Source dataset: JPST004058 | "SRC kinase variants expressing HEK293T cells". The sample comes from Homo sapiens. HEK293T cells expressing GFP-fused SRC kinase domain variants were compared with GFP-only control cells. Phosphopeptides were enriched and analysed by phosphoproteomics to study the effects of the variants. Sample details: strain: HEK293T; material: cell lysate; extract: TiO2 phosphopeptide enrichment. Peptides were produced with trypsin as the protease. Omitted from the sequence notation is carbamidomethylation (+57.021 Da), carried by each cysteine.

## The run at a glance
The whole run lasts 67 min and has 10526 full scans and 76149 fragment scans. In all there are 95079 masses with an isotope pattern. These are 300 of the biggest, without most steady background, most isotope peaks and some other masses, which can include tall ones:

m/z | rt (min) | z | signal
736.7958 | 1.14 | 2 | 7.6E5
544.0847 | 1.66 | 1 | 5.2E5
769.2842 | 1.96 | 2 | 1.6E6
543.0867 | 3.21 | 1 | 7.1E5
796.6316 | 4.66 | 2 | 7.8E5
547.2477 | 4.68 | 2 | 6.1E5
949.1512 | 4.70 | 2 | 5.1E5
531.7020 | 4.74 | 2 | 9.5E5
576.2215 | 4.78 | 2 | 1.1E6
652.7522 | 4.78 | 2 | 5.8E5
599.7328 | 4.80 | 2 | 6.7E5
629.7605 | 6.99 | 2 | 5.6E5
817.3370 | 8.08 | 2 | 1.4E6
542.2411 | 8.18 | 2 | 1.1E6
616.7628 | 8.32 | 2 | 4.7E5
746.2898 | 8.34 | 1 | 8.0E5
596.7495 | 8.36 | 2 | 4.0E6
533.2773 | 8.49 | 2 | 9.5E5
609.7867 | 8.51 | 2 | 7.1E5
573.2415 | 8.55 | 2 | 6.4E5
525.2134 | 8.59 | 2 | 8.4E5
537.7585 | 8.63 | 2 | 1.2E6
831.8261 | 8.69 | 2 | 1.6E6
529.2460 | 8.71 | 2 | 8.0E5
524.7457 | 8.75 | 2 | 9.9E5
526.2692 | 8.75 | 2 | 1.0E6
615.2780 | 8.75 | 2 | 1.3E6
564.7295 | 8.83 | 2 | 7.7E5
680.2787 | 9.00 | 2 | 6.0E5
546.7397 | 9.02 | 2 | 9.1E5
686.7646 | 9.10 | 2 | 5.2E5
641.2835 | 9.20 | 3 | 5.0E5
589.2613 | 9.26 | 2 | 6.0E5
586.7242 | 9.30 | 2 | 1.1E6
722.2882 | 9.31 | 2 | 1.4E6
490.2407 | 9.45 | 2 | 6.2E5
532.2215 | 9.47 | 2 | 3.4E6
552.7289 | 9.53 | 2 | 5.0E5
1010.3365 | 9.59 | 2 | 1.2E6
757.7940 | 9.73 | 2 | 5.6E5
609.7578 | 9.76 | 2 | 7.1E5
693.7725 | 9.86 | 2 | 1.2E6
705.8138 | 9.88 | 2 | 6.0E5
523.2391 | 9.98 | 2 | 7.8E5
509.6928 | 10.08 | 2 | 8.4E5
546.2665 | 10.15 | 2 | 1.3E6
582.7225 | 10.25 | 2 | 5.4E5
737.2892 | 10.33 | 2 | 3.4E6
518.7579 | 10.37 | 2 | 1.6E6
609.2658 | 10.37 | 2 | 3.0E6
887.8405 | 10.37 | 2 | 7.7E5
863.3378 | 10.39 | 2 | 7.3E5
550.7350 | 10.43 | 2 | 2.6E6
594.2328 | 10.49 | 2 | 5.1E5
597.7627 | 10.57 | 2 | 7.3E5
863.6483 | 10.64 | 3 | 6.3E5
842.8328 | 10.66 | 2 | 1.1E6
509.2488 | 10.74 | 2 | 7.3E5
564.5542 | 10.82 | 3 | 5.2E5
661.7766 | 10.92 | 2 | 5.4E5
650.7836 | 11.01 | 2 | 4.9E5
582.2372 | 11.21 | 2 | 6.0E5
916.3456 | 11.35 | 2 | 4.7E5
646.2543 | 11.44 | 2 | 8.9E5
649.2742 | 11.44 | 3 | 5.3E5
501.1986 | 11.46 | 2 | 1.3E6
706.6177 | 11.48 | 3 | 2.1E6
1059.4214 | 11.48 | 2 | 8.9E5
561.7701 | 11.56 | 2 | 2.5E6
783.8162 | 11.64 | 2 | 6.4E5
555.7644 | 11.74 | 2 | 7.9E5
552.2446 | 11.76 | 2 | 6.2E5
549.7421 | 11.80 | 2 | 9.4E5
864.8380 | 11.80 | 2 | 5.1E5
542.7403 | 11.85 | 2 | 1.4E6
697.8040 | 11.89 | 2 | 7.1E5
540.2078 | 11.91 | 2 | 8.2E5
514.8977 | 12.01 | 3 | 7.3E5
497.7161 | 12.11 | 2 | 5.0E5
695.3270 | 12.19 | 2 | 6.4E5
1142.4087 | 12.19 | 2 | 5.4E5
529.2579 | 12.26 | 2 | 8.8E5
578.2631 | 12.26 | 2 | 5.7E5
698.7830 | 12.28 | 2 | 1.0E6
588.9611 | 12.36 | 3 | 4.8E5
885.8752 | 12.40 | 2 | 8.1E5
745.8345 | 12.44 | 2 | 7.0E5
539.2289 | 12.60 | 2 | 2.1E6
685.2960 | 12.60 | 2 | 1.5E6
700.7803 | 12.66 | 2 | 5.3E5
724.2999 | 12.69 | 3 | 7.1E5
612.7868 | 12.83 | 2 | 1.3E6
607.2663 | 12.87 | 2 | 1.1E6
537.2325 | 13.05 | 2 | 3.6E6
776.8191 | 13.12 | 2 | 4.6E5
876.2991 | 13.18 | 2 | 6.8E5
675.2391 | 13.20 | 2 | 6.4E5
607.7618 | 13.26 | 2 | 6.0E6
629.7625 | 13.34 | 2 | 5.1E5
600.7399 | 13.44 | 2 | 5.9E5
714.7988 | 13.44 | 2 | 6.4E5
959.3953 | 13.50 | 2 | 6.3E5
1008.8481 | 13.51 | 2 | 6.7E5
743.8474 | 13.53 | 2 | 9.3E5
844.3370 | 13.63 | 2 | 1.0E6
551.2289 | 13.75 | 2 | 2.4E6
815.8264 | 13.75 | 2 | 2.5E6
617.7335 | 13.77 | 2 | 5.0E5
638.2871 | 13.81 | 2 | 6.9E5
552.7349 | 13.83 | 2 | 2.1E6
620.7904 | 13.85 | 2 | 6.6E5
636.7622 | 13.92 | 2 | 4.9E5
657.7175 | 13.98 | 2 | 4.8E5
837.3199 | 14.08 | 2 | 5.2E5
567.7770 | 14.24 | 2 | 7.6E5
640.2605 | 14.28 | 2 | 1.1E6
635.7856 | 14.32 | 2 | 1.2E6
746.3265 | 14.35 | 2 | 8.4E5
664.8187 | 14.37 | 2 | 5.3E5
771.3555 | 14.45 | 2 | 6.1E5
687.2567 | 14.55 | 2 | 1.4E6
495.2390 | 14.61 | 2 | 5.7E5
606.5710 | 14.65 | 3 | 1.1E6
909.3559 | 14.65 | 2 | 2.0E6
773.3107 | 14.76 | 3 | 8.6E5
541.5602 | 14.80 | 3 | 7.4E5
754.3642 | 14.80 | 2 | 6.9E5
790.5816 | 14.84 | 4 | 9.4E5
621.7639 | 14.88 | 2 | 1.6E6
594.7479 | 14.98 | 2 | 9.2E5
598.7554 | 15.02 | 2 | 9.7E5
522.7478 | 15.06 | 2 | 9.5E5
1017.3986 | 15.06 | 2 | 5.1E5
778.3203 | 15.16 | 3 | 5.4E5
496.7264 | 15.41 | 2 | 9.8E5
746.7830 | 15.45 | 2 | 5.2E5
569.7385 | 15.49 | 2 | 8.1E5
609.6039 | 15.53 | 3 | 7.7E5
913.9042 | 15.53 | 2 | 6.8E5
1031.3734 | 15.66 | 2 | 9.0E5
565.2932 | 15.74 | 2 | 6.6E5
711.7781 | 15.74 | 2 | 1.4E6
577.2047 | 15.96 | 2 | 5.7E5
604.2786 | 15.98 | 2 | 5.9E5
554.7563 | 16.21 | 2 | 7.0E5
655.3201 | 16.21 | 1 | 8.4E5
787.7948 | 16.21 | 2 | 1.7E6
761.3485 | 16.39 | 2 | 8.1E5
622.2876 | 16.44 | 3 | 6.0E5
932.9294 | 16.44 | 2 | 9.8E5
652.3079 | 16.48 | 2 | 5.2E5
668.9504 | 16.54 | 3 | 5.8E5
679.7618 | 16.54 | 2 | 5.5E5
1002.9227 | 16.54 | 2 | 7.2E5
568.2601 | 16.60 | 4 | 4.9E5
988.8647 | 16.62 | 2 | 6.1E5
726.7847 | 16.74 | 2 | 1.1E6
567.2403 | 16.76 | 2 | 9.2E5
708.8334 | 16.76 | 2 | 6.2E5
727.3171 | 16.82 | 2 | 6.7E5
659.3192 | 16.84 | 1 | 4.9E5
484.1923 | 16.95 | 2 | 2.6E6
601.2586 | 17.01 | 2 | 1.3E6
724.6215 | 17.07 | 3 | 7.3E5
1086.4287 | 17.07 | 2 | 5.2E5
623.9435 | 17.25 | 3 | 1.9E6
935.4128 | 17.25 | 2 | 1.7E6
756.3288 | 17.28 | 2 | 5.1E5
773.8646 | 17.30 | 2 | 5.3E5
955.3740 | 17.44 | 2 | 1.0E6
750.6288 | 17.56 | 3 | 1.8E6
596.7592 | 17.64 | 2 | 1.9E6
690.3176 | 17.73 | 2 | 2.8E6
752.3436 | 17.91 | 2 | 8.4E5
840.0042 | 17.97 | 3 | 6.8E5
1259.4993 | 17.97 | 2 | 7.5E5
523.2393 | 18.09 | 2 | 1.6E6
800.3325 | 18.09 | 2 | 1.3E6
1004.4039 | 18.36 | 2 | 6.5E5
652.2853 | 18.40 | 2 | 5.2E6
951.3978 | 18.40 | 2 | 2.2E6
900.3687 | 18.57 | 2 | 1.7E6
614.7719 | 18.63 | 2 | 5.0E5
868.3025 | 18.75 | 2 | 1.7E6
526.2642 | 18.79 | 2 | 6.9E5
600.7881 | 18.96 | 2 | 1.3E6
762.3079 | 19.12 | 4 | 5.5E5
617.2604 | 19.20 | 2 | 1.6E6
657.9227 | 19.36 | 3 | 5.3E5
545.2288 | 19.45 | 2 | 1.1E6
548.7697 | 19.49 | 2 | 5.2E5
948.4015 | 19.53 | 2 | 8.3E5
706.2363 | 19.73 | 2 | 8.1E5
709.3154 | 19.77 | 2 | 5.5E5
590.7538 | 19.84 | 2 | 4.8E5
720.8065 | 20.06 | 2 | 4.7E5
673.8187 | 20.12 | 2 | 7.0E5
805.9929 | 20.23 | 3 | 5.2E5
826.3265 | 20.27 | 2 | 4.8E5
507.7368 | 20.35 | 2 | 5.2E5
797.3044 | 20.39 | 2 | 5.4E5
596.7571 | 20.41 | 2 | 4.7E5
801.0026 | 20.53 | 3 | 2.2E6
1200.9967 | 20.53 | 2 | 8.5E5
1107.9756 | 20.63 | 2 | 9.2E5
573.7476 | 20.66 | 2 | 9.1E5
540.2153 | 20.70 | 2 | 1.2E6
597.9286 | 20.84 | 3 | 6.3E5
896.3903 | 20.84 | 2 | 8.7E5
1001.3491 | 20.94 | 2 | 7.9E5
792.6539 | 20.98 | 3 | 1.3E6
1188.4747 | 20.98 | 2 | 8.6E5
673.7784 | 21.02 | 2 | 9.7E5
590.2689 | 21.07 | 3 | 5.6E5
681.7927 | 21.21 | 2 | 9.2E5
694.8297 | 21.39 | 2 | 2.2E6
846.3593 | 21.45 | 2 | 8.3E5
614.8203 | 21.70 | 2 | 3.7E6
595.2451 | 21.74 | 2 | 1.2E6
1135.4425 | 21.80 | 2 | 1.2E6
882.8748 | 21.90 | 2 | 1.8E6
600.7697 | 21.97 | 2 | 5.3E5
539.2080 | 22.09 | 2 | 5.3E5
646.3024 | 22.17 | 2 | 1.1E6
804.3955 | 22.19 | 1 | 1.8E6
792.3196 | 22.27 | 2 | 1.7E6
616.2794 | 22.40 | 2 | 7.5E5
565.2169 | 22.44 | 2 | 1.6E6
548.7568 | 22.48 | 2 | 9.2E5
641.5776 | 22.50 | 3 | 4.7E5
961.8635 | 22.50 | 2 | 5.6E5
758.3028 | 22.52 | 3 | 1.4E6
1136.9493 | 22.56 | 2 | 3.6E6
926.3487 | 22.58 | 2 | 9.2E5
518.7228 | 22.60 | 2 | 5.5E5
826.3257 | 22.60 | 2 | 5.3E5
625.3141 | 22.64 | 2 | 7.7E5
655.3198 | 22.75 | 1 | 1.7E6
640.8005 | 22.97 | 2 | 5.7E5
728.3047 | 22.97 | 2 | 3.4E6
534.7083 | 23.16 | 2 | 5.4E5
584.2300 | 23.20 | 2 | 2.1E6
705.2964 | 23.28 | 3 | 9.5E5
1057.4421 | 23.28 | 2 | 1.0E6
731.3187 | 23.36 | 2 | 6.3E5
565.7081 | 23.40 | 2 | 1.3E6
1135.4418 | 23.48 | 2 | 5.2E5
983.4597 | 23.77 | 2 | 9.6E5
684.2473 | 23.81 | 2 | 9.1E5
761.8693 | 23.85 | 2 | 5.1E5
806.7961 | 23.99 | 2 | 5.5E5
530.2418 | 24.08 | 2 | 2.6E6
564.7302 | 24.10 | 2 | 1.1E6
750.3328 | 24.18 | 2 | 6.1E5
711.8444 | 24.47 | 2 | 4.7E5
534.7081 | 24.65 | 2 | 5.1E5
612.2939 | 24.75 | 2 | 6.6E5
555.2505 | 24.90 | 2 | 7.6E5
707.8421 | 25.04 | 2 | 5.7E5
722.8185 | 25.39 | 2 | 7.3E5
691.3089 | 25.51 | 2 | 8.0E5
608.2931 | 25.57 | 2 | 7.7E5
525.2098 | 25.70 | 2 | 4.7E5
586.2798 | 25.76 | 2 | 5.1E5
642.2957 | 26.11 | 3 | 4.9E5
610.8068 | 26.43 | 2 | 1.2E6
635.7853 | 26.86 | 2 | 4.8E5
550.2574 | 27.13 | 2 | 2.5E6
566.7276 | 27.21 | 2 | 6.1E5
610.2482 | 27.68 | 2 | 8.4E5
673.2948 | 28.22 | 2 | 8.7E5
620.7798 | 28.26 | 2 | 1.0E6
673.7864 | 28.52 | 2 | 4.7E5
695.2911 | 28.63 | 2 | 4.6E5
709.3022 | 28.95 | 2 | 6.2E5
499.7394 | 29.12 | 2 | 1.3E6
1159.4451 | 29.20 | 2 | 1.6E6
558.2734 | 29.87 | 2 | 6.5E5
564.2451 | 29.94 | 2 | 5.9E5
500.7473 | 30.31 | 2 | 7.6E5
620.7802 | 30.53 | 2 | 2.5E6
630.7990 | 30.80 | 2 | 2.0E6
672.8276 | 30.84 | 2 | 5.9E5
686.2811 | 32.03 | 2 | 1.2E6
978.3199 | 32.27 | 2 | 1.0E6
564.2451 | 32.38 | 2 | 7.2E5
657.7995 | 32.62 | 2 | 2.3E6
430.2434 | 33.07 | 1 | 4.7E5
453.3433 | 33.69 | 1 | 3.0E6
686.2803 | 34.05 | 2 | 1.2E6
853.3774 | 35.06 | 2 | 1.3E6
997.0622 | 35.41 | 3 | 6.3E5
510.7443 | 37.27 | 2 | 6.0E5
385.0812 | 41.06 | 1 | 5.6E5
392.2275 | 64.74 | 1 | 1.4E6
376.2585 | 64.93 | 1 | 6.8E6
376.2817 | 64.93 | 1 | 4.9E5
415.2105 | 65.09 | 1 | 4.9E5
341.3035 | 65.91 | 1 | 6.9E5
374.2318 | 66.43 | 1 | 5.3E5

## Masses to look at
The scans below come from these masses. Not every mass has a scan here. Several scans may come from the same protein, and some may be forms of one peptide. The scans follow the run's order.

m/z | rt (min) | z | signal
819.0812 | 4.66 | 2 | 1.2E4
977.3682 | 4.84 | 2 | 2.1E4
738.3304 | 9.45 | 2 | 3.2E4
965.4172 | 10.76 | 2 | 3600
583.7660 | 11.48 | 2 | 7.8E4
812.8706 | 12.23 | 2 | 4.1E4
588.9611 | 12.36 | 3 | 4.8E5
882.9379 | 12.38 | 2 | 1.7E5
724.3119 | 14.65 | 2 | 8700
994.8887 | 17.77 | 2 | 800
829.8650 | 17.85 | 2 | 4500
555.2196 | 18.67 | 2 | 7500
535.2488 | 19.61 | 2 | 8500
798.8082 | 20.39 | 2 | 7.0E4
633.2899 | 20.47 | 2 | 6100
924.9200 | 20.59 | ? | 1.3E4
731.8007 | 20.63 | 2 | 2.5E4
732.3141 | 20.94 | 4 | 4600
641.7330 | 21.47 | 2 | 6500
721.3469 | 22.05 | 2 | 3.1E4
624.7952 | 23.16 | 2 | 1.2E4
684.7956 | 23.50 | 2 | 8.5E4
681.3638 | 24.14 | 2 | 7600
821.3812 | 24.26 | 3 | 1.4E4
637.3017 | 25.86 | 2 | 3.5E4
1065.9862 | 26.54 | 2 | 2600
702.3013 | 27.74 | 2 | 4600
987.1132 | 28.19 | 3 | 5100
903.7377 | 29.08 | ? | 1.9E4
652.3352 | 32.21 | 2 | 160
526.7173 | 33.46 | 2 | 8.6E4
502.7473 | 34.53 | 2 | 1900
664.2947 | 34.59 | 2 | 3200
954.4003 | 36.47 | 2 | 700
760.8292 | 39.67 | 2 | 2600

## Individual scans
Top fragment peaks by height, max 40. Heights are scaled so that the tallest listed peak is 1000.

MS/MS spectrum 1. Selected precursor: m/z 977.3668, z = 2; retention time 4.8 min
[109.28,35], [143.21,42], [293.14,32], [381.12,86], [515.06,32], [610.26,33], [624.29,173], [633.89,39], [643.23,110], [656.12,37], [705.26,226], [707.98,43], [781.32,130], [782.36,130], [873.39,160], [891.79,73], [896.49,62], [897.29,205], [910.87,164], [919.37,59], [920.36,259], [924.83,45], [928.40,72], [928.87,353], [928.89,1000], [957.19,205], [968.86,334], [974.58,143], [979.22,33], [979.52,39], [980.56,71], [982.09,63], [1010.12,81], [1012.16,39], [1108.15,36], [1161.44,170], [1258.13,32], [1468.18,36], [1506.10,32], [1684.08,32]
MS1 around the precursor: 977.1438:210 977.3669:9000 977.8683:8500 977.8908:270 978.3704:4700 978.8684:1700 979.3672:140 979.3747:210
Top hit: RGS(+79.97)SSSS(+79.97)PEHSASSDSTK
P(correct): 10%
Close rivals: RGS(+79.97)SSS(+79.97)SPEHSASSDSTK, probability 5%; RGSSSS(+79.97)S(+79.97)PEHSASSDSTK, probability 5%; RGS(+79.97)S(+79.97)SSSPEHSASSDSTK, probability 5%
Matched peaks (first sequence):
ion	m/z
b3	381.12
y6	624.29
y8	782.36
parent-NH3++	968.86
b11-H3PO4	1161.44

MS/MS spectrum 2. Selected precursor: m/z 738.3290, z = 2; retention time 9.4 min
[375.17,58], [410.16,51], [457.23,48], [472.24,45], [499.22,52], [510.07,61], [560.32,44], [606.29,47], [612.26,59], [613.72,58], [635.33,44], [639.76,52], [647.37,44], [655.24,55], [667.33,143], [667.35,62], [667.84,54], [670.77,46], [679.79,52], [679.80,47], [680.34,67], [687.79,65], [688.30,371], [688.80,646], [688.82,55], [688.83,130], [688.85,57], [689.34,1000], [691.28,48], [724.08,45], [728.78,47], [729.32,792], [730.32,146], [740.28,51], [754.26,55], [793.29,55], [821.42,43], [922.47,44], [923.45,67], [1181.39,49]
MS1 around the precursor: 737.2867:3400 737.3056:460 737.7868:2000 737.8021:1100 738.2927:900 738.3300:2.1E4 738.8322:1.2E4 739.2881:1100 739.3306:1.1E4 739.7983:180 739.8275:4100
Top hit: ERTS(+79.97)TSSSSVQAR
P(correct): 55%
Close rivals: ERT(+79.97)STSSSSVQAR, probability 20%; ERTST(+79.97)SSSSVQAR, probability 5%
Matched peaks (first sequence):
ion	m/z
y5	560.32
b5	655.24
parent-H3PO4++	689.34
parent-H2O++	729.32
y8	821.42
y9	922.47

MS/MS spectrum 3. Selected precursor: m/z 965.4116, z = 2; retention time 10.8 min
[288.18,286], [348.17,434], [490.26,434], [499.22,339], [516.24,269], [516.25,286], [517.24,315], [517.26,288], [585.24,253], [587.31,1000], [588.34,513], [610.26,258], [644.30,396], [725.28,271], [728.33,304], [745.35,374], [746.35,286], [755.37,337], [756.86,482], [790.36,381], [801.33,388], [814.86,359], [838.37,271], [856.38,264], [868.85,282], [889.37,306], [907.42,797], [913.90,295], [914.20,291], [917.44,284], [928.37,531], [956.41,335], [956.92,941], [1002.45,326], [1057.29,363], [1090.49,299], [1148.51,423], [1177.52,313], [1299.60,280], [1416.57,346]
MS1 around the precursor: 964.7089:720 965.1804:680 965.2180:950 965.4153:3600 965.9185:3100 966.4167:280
Top hit: SSQNVQTQESSS(+79.97)PQSQK
P(correct): 55%
Close rivals: SSQNVQTQES(+79.97)SSPQSQK, probability 10%; SSQNVQTQESS(+79.97)SPQSQK, probability 10%
Matched peaks (first sequence):
ion	m/z
y4	490.26
b5-NH3	499.22
b5	516.24
y5	587.31
b6	644.30
b7-NH3	728.33
b7	745.35
b8-NH3	856.38
y8	928.37
parent-H2O++	956.41
parent-NH3++	956.92
b9	1002.45

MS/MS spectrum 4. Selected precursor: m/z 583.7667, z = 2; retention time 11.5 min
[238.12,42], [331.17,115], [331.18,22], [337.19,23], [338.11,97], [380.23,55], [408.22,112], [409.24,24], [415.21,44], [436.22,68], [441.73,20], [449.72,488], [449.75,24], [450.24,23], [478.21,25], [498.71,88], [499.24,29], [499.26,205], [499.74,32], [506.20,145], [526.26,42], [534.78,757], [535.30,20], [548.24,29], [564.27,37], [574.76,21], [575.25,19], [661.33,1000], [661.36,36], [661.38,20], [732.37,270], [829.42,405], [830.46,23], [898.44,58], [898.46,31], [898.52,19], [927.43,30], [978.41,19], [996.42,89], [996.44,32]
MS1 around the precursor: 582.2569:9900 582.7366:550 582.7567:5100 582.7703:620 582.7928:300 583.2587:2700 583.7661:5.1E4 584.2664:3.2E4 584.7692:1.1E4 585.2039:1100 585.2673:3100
Top hit: AVS(+79.97)PAPQSSSR
P(correct): 99%
Matched peaks:
ion	m/z
y6++	331.17
b4-H3PO4	337.19
b3	338.11
b5-H3PO4	408.22
y8++	415.21
y4	436.22
y9-H3PO4++	449.72
a5	478.21
y9++	498.71
y10-H3PO4++	499.26
b5	506.20
parent-H3PO4++	534.78
y10++	548.24
y5	564.27
parent-H2O++	574.76
parent-NH3++	575.25
y6	661.33
y7	732.37
y8	829.42
y9-H3PO4	898.44
y9-H2O	978.41
y9	996.42

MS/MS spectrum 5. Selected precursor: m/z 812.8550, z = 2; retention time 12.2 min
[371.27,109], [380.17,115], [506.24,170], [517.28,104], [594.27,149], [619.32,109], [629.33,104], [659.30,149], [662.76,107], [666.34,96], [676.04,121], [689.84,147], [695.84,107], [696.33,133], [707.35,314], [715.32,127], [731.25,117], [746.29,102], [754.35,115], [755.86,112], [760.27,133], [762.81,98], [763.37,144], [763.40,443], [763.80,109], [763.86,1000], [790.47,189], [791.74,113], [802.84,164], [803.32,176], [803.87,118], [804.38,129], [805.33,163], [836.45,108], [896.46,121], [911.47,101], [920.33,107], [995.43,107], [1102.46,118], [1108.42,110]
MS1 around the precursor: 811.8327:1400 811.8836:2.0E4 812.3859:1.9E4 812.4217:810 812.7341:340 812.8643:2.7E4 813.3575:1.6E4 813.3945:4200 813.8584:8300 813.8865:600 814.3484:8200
Top hit: HEVSAS(+79.97)TQSTPASSR
P(correct): 15%
Close rivals: HEVSASTQST(+79.97)PASSR, probability 15%; HEVS(+79.97)ASTQSTPASSR, probability 15%; HEVSASTQS(+79.97)TPASSR, probability 10%
Matched peaks (first sequence):
ion	m/z
b5-H2O	506.24
y5	517.28
parent-H3PO4++	763.86
b8	920.33
b10	1108.42

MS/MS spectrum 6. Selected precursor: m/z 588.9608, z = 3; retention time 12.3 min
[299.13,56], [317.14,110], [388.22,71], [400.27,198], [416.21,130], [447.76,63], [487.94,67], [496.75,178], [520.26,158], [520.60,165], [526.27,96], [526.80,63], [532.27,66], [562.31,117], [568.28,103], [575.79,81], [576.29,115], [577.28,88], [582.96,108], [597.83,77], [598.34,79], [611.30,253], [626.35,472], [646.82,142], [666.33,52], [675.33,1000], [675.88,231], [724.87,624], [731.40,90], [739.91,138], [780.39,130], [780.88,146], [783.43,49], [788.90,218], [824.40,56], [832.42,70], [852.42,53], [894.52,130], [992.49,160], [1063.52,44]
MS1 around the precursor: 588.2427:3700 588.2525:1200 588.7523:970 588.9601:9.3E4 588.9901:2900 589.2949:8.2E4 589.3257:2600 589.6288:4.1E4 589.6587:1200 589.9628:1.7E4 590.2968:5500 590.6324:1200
Top hit: TSQVGAASAPAKES(+79.97)PRK
P(correct): 99%
Matched peaks:
ion	m/z
b3-H2O	299.13
b3	317.14
a4	388.22
y3	400.27
b4	416.21
y8-H3PO4++	447.76
y8++	496.75
b6-H2O	526.27
y10-H3PO4++	526.80
y9++	532.27
y11-H3PO4++	562.31
y10++	575.79
y10++ M+1	576.29
parent-H2O+++	582.96
y12-H3PO4++	597.83
y5-H3PO4	598.34
y11++	611.30
y13-H3PO4++	626.35
y12++	646.82
y13-H2O++	666.33
y13++	675.33
y14-H3PO4++	675.88
y14++	724.87
y15-H3PO4++	739.91
y15-NH3++	780.39
y15-NH3++ M+1	780.88
y16-H3PO4++	783.43
y15++	788.90
y6	824.40
y16++	832.42
b10-H2O	852.42
y8-H3PO4	894.52
y8	992.49
y9	1063.52

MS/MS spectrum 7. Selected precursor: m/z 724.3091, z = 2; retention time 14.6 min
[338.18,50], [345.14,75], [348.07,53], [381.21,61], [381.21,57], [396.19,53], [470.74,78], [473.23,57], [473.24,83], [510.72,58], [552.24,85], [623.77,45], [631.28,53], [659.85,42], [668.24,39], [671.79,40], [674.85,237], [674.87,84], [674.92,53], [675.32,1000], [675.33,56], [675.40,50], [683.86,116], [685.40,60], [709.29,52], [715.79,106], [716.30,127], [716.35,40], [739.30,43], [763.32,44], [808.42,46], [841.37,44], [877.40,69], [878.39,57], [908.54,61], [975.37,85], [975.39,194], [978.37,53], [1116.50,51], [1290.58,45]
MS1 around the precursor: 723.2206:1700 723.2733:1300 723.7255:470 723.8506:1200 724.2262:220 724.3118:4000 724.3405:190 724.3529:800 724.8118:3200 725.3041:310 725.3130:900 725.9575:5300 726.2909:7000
Top hit: DAASKPS(+79.97)GEGSFSK
P(correct): 35%
Close rivals: DAASKPSGEGS(+79.97)FSK, probability 35%
Matched peaks (first sequence):
ion	m/z
b4	345.14
y3	381.21
b5	473.23
y10++	552.24
y12++	631.28
parent-H3PO4++	675.32
parent-NH3++	715.79
parent-NH3++ M+1	716.30
y9-H3PO4	877.40
y9	975.39
b12-H3PO4	1116.50

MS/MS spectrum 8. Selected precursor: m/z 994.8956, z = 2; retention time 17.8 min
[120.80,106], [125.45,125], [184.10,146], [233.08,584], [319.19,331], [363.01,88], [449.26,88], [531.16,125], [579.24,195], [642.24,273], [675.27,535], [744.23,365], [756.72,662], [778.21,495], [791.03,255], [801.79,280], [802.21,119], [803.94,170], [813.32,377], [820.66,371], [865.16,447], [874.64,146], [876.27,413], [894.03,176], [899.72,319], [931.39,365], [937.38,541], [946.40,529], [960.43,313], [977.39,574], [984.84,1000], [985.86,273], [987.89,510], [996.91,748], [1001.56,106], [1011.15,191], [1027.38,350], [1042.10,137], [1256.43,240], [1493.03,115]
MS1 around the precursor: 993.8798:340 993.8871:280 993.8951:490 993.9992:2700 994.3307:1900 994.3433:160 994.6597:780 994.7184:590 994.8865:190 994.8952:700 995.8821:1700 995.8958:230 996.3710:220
Top hit: unassigned

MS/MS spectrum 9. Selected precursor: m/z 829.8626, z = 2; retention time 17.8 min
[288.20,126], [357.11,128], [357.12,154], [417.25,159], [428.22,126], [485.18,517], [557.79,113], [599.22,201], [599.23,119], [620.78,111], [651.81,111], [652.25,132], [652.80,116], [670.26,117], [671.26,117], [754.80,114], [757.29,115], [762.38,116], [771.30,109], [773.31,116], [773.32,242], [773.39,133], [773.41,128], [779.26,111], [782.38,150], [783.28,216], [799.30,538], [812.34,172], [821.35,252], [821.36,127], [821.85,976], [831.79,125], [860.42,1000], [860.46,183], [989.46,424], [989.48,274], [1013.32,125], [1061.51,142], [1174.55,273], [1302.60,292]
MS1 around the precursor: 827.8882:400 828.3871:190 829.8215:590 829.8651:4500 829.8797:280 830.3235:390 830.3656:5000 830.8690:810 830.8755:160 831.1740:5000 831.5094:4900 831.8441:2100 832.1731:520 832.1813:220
Top hit: LY(+79.97)QNAESNNQELR
P(correct): 99%
Matched peaks:
ion	m/z
y2	288.20
b2	357.12
y3	417.25
b3	485.18
b4	599.23
y11++	651.81
b5-H2O	652.25
b5	670.26
y12++	773.32
y6	773.39
b6	799.30
parent-NH3++	821.35
y7	860.42
y8	989.46
y10	1174.55
y11	1302.60

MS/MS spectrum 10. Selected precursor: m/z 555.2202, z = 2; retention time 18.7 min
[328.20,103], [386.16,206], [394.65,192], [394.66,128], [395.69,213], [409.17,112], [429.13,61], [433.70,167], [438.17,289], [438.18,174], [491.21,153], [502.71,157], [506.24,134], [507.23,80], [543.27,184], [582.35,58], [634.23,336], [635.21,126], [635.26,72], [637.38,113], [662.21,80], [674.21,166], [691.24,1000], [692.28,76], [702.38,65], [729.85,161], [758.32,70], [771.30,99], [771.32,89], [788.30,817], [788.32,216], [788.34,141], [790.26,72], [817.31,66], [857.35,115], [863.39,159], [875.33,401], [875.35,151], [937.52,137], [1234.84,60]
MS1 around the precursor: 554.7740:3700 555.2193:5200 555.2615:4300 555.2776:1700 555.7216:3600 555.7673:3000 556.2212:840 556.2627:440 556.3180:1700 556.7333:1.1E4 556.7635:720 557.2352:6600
Top hit: SFSPGSY(+79.97)ER
P(correct): 95%
Matched peaks:
ion	m/z
y6++	394.65
y7++	438.17
y4	634.23
y5-NH3	674.21
y5	691.24
y6	788.30
y7	875.33

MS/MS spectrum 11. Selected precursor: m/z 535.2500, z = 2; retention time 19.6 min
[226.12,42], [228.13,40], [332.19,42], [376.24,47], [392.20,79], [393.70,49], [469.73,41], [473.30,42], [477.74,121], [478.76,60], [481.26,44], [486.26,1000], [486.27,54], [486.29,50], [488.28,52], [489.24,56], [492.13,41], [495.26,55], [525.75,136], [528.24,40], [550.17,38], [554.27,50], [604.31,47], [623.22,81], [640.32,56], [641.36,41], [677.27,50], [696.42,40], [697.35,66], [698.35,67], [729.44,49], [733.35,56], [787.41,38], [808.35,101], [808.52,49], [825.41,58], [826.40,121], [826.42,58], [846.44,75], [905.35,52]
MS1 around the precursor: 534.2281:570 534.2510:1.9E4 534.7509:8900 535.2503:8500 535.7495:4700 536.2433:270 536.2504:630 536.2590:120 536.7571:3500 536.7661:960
Top hit: NEEAQVHDK
P(correct): 65%
Matched peaks:
ion	m/z
y6	697.35
b7	808.35
y7	826.40

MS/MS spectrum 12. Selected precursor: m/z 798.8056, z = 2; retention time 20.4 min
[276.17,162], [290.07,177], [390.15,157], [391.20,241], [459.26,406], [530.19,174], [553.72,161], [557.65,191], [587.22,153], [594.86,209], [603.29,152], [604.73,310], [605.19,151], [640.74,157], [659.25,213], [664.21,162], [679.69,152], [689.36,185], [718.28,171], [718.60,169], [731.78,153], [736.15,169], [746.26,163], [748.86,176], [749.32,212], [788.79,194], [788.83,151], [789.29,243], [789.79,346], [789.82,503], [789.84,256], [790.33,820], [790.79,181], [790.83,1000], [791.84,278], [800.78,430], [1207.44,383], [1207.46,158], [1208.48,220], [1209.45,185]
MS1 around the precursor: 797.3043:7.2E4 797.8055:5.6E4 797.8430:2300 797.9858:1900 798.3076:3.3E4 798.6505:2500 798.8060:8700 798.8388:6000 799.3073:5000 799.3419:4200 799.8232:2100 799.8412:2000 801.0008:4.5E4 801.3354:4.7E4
Top hit: CEVCDY(+79.97)ETNVAR with an M+1 precursor
P(correct): 45%
Matched peaks:
ion	m/z
y4	459.26
b5	664.21
y6	689.36
y11++	718.28
parent-H3PO4++	749.32
parent-H2O++	789.29
parent-NH3++	789.79
y9	1207.44

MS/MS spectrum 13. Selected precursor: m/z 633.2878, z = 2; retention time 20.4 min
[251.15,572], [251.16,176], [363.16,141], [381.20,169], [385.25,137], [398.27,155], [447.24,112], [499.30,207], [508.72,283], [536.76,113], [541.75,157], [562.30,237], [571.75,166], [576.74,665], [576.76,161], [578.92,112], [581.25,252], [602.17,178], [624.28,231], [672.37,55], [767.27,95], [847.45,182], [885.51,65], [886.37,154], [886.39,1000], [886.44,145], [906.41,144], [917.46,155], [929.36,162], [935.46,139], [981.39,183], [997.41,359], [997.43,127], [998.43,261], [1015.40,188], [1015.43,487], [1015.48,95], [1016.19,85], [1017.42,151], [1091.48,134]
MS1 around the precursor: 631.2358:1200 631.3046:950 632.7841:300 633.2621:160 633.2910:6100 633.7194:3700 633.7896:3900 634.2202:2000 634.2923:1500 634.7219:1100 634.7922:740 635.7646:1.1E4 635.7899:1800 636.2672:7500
Top hit: LHESY(+79.97)GNPLR
P(correct): 95%
Matched peaks:
ion	m/z
b2	251.15
y3	385.25
y4	499.30
y9++	576.74
parent-H2O++	624.28
b6	767.27
y7	886.37
y8-H2O	997.41
y8	1015.43

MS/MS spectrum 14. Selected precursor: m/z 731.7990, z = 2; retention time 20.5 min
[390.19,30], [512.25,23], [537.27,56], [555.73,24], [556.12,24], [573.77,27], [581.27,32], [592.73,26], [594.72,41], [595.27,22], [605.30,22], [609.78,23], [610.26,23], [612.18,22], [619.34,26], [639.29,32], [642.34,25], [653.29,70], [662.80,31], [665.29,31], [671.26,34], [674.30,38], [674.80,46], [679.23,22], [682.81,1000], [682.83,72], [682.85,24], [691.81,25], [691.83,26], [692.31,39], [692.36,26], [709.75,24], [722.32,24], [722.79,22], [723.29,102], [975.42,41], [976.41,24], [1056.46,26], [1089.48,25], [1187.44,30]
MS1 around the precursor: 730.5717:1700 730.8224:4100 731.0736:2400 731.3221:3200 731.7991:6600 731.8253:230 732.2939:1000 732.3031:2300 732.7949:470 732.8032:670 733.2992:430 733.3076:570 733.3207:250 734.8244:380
Top hit: SADS(+79.97)DRDVFNEK
P(correct): 35%
Close rivals: S(+79.97)ADSDRDVFNEK, probability 15%
Matched peaks (first sequence):
ion	m/z
y3	390.19
y4	537.27
b5	556.12
y11-H3PO4++	639.29
parent-H3PO4++	682.81
parent-H2O++	722.79
parent-NH3++	723.29
b9-H3PO4	975.42
b10-H3PO4	1089.48
b10	1187.44

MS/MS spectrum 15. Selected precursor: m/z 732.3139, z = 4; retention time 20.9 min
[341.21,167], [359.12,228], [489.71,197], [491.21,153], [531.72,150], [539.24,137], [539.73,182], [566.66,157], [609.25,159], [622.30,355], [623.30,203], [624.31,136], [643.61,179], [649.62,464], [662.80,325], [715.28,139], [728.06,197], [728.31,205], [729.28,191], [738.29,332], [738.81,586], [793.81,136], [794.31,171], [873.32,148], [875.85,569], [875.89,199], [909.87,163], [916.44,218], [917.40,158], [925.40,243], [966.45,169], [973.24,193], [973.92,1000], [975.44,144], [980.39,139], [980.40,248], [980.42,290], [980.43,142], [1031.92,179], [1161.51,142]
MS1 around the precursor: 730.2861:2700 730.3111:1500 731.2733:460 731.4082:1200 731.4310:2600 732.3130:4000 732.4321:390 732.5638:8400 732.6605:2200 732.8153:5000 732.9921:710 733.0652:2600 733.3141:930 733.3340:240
Top hit: HQEVQDQDPVFQGSDSSGY(+79.97)QSDHKK
P(correct): 60%
Matched peaks:
ion	m/z
b9++	539.24
b5	622.30
y17+++	649.62
parent-NH3++++	728.06
y13-H2O++	729.28
y13++	738.29
y14-NH3++	793.81
y14-NH3++ M+1	794.31
y15++	875.85
y16++	925.40
y17++	973.92
b8	980.40

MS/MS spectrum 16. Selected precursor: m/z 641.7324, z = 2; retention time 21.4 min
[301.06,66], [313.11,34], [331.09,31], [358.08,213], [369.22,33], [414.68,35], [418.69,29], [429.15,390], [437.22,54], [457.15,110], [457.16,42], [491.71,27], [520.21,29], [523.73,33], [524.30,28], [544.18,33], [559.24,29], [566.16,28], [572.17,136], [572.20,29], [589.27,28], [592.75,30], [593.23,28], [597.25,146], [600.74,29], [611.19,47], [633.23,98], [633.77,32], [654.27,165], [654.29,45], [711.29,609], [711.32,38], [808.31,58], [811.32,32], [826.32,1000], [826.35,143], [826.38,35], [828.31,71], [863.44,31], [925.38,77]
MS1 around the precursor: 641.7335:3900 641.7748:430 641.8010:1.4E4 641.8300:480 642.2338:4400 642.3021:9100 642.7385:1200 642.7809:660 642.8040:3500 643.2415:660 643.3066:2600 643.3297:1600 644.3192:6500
Top hit: Y(+79.97)GGVDGGCFDR
P(correct): 99%
Matched peaks:
ion	m/z
b2	301.06
b3	358.08
a4	429.15
y3	437.22
b4	457.15
y9++	491.71
y10++	520.21
a5	544.18
b5	572.17
parent-H3PO4++	592.75
y4	597.25
b6-H2O	611.19
parent-NH3++	633.23
y5	654.27
y6	711.29
y7-H2O	808.31
y7	826.32
y8	925.38

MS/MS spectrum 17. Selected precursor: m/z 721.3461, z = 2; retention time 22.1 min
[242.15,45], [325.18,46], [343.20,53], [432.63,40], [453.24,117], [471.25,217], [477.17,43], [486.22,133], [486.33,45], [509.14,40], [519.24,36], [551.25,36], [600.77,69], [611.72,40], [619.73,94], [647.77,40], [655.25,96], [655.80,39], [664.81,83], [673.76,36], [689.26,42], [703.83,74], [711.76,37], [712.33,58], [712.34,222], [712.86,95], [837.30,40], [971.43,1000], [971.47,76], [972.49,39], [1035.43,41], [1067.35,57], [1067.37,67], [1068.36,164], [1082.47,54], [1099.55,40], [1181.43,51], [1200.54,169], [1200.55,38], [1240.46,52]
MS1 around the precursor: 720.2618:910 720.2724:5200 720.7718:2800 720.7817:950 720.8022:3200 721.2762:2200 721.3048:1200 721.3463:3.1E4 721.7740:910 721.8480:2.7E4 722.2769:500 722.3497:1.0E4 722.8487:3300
Top hit: IQTQPGY(+79.97)ANTLR
P(correct): 90%
Matched peaks:
ion	m/z
b2	242.15
b3-H2O	325.18
b3	343.20
b4-H2O	453.24
b4	471.25
y8++	486.22
y10++	600.77
y11-H2O++	655.80
y11++	664.81
parent-H2O++	712.34
y8	971.43
b9-H2O	1035.43
y9-NH3	1082.47
y10	1200.54

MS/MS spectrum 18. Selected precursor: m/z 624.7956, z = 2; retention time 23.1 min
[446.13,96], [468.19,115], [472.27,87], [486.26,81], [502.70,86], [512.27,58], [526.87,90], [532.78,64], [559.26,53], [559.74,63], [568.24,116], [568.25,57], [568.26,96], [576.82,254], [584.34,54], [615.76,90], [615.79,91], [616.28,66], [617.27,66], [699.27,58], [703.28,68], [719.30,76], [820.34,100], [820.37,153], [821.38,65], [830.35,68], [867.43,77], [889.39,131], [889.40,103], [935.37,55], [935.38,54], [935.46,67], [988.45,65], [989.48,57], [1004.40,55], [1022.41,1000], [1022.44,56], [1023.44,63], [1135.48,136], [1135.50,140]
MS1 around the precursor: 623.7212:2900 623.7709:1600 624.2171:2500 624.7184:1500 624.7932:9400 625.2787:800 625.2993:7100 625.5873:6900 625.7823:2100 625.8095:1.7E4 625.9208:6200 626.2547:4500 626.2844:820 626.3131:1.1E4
Top hit: ILSDTY(+79.97)TVEK
P(correct): 99%
Matched peaks:
ion	m/z
internal TY(+79.97)T	446.13
y7++	468.19
y8-H2O++	502.70
b5-H2O	512.27
y9-NH3++	559.74
y9++	568.25
parent-H2O++	615.79
parent-NH3++	616.28
y5	719.30
y6	820.34
y7	935.37
y8-H2O	1004.40
y8	1022.41
y9	1135.50

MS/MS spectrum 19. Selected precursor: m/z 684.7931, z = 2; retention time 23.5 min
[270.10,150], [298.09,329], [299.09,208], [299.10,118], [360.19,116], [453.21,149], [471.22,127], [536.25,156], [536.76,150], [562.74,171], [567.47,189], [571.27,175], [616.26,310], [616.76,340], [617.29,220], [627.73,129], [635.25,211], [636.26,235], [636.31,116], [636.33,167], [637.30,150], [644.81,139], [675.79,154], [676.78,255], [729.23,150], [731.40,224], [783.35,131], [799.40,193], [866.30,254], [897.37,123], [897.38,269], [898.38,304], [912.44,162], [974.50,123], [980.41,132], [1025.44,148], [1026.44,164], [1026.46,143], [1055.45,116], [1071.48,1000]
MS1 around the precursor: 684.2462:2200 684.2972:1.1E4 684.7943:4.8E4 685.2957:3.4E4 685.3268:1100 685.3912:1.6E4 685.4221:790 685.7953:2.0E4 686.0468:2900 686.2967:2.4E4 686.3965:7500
Top hit: HCPY(+79.97)LDTINR
P(correct): 90%
Matched peaks:
ion	m/z
a2	270.10
b2	298.09
y8++	536.25
y9++	616.26
y9++ M+1	616.76
parent-H2O++	675.79
y6	731.40
y8	1071.48

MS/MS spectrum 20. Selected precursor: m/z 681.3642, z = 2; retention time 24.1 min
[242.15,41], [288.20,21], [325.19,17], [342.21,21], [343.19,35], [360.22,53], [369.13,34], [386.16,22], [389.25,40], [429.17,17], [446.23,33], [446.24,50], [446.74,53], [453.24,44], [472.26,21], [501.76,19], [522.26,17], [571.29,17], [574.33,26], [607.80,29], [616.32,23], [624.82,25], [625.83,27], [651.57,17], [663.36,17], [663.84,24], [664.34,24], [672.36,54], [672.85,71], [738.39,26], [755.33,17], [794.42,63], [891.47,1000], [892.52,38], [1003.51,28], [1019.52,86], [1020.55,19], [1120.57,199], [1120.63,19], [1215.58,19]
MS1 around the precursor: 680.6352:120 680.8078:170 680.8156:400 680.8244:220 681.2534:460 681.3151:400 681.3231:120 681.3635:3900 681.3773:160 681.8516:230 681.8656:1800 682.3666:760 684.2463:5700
Compared with scan 17, this peptide measures about 79.96 Da lighter. Recurring here: that scan's b2 and b3. Shifted by that mass, divided by the ion's charge: scan 17's y8 to 891.47, y8++ to 446.24, y10 to 1120.57, y11++ to 624.82.
Top hit: IQTQPGYANTLR
P(correct): 99%
Matched peaks:
ion	m/z
b2	242.15
y2	288.20
b3-H2O	325.19
b3	343.19
y3	389.25
y8++	446.24
y8++ M+1	446.74
b4-H2O	453.24
y9-NH3++	501.76
y5	574.33
y11++	624.82
parent-H2O++	672.36
parent-NH3++	672.85
y7	794.42
y8	891.47
y9	1019.52
y10	1120.57

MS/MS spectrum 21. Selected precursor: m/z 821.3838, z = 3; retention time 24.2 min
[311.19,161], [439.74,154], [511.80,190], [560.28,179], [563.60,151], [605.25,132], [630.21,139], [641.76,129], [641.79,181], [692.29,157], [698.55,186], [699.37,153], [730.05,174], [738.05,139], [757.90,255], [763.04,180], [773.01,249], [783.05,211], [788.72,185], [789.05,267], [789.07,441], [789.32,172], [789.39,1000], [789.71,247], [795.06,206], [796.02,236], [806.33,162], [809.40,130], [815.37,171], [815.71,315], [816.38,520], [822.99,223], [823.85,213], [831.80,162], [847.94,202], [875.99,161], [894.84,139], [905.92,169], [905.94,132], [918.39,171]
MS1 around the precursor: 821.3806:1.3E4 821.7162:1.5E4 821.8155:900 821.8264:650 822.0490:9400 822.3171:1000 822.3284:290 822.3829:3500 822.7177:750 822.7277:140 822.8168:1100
Top hit: SGTT(+79.97)PKPVINST(+79.97)PGRT(+79.97)PLRDK
P(correct): 10%
Close rivals: SGTT(+79.97)PKPVINS(+79.97)TPGRT(+79.97)PLRDK, probability 10%; S(+79.97)GTTPKPVINST(+79.97)PGRT(+79.97)PLRDK, probability 5%
Matched peaks (first sequence):
ion	m/z
y9++	560.28
y10-H2O++	641.79
parent-H3PO4+++	788.72
y6	809.40
parent-H2O+++	815.37
parent-NH3+++	815.71
y15++	905.94

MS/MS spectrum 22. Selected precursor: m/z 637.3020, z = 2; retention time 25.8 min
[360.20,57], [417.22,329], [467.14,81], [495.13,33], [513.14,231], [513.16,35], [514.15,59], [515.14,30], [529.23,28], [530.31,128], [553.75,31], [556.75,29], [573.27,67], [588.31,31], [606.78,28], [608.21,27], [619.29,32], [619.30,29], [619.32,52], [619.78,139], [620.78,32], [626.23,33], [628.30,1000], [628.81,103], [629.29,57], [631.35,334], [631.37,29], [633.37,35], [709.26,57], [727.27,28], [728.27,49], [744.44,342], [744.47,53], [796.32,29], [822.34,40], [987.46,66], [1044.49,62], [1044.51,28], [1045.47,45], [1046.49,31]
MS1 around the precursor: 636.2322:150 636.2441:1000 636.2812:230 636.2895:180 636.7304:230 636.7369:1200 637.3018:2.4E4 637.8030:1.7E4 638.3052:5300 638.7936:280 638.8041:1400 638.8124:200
Top hit: QTGY(+79.97)LTIGGQR
P(correct): 99%
Matched peaks:
ion	m/z
y3	360.20
y4	417.22
b4-NH3	513.14
y5	530.31
y10++	573.27
parent-H3PO4++	588.31
b5-NH3	626.23
parent-H2O++	628.30
y6	631.35
b6-NH3	727.27
y7	744.44
y8	987.46
y9	1044.49

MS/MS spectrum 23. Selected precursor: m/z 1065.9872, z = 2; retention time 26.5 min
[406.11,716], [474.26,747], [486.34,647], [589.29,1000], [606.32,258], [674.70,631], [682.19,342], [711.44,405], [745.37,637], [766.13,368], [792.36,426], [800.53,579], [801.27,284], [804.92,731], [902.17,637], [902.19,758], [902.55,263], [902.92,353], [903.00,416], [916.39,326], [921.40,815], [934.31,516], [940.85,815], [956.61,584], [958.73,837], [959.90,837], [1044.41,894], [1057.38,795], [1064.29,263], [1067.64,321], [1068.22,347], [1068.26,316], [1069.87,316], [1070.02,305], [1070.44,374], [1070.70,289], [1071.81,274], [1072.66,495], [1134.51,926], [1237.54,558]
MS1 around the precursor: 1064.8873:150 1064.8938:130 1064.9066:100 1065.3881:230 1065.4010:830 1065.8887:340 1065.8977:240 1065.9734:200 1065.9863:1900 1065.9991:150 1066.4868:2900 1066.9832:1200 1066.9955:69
Top hit: IVSSSDVGHDEY(+79.97)STQSLVK
P(correct): 70%
Close rivals: IVSSSDVGHDEYS(+79.97)TQSLVK, probability 10%; IVSSSDVGHDEYSTQS(+79.97)LVK, probability 5%
Matched peaks (first sequence):
ion	m/z
b5	474.26
b6	589.29
b8	745.37
y16++	916.39
y17++	959.90
y9	1134.51

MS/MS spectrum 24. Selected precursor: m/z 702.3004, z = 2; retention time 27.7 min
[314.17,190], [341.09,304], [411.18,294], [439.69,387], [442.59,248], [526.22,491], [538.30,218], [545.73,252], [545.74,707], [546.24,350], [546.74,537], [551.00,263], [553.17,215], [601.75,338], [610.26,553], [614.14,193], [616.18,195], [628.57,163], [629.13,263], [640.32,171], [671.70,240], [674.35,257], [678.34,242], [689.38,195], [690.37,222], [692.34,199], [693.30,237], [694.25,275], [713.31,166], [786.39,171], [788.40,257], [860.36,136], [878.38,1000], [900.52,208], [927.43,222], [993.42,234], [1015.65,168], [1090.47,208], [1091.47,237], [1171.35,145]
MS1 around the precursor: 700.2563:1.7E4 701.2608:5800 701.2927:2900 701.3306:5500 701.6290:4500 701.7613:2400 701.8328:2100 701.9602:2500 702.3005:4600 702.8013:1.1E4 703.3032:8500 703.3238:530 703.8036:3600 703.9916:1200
Top hit: SPEPDPY(+79.97)LSYR
P(correct): 98%
Matched peaks:
ion	m/z
b4	411.18
y6++	439.69
b5	526.22
y4	538.30
y8++	545.73
internal PDPY(+79.97)	553.17
y9-NH3++	601.75
y9++	610.26
parent-H2O++	693.30
y6-H2O	860.36
y6	878.38
y7	993.42
y8	1090.47
y8 M+1	1091.47

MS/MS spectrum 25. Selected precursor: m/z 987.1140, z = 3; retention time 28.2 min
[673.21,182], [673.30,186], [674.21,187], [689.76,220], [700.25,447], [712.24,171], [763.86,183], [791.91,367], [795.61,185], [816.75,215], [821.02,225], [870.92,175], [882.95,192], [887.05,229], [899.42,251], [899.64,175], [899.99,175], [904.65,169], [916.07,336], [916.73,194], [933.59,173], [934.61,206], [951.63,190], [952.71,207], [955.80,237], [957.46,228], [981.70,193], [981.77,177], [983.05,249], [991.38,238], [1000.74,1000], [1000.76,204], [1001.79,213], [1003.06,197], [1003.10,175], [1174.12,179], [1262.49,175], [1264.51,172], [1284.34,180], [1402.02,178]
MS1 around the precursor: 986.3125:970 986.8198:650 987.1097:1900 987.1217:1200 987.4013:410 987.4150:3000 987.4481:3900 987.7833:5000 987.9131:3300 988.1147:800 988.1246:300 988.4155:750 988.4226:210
Top hit: no peptide assigned

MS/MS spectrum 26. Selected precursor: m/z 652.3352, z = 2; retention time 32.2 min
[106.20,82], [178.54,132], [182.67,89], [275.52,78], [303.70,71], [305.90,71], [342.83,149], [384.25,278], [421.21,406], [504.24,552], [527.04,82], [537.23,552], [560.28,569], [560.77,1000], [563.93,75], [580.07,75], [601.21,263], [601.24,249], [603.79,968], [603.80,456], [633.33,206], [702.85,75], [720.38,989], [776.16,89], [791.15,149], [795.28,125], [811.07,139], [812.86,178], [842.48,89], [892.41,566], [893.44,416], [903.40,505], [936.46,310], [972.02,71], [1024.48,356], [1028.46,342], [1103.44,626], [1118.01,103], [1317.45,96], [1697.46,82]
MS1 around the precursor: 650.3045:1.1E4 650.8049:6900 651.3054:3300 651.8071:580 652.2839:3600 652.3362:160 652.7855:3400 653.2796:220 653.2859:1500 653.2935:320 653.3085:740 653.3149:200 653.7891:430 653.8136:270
Top hit: unknown

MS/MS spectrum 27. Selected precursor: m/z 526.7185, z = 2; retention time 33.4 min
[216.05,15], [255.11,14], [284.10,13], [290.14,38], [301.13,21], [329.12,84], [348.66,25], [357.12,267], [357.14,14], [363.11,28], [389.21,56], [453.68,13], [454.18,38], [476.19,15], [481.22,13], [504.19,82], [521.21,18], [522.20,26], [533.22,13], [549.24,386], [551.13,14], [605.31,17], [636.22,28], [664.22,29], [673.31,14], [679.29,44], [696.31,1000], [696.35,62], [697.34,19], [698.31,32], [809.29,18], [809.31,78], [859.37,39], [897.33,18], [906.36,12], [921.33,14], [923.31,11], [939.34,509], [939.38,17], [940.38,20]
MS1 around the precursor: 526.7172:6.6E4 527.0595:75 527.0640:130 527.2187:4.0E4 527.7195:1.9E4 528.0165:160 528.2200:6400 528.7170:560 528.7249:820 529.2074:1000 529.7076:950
Top hit: LY(+79.97)FCVDR
P(correct): 99%
Matched peaks:
ion	m/z
y2	290.14
y5++	348.66
b2	357.12
y3	389.21
a3	476.19
b3	504.19
internal FCVD	522.20
y4	549.24
internal Y(+79.97)FC	551.13
a4	636.22
b4	664.22
y5-NH3	679.29
y5	696.31
y6-H2O	921.33
y6	939.34

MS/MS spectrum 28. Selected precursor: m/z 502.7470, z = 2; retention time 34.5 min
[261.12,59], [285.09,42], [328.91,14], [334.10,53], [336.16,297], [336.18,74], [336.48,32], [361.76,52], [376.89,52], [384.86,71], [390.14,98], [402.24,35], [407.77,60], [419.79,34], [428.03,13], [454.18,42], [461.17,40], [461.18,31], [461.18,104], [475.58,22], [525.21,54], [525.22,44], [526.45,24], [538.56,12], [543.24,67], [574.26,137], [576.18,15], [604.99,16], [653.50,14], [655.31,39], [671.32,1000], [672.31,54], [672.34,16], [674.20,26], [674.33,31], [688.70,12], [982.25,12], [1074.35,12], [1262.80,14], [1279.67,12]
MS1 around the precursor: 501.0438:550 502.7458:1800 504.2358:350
Top hit: YGIPLAY(+79.97)K
P(correct): 99%
Matched peaks:
ion	m/z
y5++	336.16
y2	390.14
y3	461.18
internal PLAY(+79.97)	525.21
y4	574.26
y5	671.32

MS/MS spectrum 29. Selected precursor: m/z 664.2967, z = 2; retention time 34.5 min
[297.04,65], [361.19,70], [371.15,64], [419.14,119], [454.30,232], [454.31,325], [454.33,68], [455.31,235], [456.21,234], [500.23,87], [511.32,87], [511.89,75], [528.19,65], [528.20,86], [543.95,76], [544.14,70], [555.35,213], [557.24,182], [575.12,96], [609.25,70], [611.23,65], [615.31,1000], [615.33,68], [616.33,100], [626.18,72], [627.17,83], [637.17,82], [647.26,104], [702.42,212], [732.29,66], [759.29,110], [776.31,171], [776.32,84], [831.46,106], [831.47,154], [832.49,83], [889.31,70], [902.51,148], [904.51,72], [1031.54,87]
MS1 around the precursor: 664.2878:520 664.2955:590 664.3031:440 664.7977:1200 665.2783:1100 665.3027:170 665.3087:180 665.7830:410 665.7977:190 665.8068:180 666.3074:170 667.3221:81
Top hit: S(+79.97)EEAEFTPPLK
P(correct): 99%
Matched peaks:
ion	m/z
b2	297.04
y4	454.30
b5-H3PO4	528.20
y5	555.35
parent-H3PO4++	615.31
b5	626.18
y6	702.42
b7-H3PO4	776.31
y7	831.46
y8	902.51
y9	1031.54

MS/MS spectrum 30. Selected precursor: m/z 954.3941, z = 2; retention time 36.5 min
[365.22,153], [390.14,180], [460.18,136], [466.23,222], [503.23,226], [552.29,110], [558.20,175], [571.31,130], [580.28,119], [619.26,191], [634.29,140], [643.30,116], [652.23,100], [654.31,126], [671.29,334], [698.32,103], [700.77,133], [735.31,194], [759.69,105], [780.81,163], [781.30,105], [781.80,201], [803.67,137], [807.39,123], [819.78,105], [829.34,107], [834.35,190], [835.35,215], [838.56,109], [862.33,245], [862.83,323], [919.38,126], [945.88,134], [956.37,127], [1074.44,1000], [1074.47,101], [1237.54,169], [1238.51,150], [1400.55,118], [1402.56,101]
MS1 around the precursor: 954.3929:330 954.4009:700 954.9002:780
Top hit: ALYCYYPDTEEIY(+79.97)K
P(correct): 99%
Matched peaks:
ion	m/z
y2	390.14
y3	503.23
y9++	619.26
b5	671.29
y11++	780.81
b6	834.35
y12++	862.33
y12++ M+1	862.83
parent-NH3++	945.88
y8	1074.44
y10	1400.55

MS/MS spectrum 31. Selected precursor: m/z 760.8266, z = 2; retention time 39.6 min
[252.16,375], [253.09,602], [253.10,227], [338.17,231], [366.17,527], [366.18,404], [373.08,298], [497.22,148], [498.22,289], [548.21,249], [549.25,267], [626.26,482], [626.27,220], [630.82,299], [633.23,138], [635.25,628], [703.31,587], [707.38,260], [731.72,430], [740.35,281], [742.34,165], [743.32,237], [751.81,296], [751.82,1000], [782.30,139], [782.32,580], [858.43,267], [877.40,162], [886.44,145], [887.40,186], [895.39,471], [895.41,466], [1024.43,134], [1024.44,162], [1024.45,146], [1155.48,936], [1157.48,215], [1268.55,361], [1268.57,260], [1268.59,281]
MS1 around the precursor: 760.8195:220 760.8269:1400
Top hit: DHIMEIFSTY(+79.97)GK
P(correct): 99%
Matched peaks:
ion	m/z
b2	253.10
b3	366.18
b4	497.22
y4	548.21
b5	626.26
y10-NH3++	626.27
y5	635.25
y11++	703.31
parent-H2O++	751.82
y6	782.32
y7-H2O	877.40
y7	895.39
y8	1024.44
y9	1155.48
y10	1268.57

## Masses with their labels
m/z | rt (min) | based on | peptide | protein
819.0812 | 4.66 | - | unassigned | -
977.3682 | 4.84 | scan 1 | RGS(+79.97)SSSS(+79.97)PEHSASSDSTK (only a guess) | USP36, if the peptide is right
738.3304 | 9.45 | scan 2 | ERTS(+79.97)TSSSSVQAR (site uncertain) | ACIN1
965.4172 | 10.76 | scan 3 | SSQNVQTQESSS(+79.97)PQSQK (uncertain) | QSER1, if the peptide is right
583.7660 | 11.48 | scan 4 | AVS(+79.97)PAPQSSSR | USP36
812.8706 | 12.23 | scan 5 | HEVSAS(+79.97)TQSTPASSR (only a guess) | SPTBN1, if the peptide is right
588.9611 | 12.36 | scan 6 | TSQVGAASAPAKES(+79.97)PRK | TCOF1
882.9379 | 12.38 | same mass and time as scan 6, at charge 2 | TSQVGAASAPAKES(+79.97)PRK | TCOF1
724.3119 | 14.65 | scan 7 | DAASKPS(+79.97)GEGSFSK (only a guess) | IRS4, if the peptide is right
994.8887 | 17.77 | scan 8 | unassigned | -
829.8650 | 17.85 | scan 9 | LY(+79.97)QNAESNNQELR | AGGF1
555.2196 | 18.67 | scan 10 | SFSPGSY(+79.97)ER | NF1
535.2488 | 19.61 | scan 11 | NEEAQVHDK (uncertain) | TSEN2, if the peptide is right
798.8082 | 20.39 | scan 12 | CEVCDY(+79.97)ETNVAR with an M+1 precursor (only a guess) | ZFHX4 (or a close relative), if the peptide is right
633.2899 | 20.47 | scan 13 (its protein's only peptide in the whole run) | LHESY(+79.97)GNPLR | YEATS4 (rests on one peptide)
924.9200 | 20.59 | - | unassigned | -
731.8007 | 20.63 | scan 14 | SADS(+79.97)DRDVFNEK (only a guess) | PPWD1, if the peptide is right
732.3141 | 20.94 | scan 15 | HQEVQDQDPVFQGSDSSGY(+79.97)QSDHKK (uncertain) | POLR1F, if the peptide is right
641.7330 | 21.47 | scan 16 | Y(+79.97)GGVDGGCFDR | DCAF1
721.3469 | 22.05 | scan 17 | IQTQPGY(+79.97)ANTLR | SLC25A3
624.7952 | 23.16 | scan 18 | ILSDTY(+79.97)TVEK | HAUS4
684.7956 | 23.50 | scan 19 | HCPY(+79.97)LDTINR | USP39
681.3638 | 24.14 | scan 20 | IQTQPGYANTLR | SLC25A3
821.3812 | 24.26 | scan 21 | SGTT(+79.97)PKPVINST(+79.97)PGRT(+79.97)PLRDK (only a guess) | CDC5L, if the peptide is right
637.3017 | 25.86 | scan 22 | QTGY(+79.97)LTIGGQR | MAP2K7
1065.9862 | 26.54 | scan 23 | IVSSSDVGHDEY(+79.97)STQSLVK (site uncertain) | SPTBN1
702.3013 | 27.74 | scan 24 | SPEPDPY(+79.97)LSYR | CLK3
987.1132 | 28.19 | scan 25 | unassigned | -
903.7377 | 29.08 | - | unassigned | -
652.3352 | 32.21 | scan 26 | unassigned | -
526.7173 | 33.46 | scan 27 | LY(+79.97)FCVDR | IRS4
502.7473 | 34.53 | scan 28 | YGIPLAY(+79.97)K | NEK1
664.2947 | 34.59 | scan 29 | S(+79.97)EEAEFTPPLK | POLR1F
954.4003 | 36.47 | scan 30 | ALYCYYPDTEEIY(+79.97)K | CAMSAP1
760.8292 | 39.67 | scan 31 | DHIMEIFSTY(+79.97)GK | RNPS1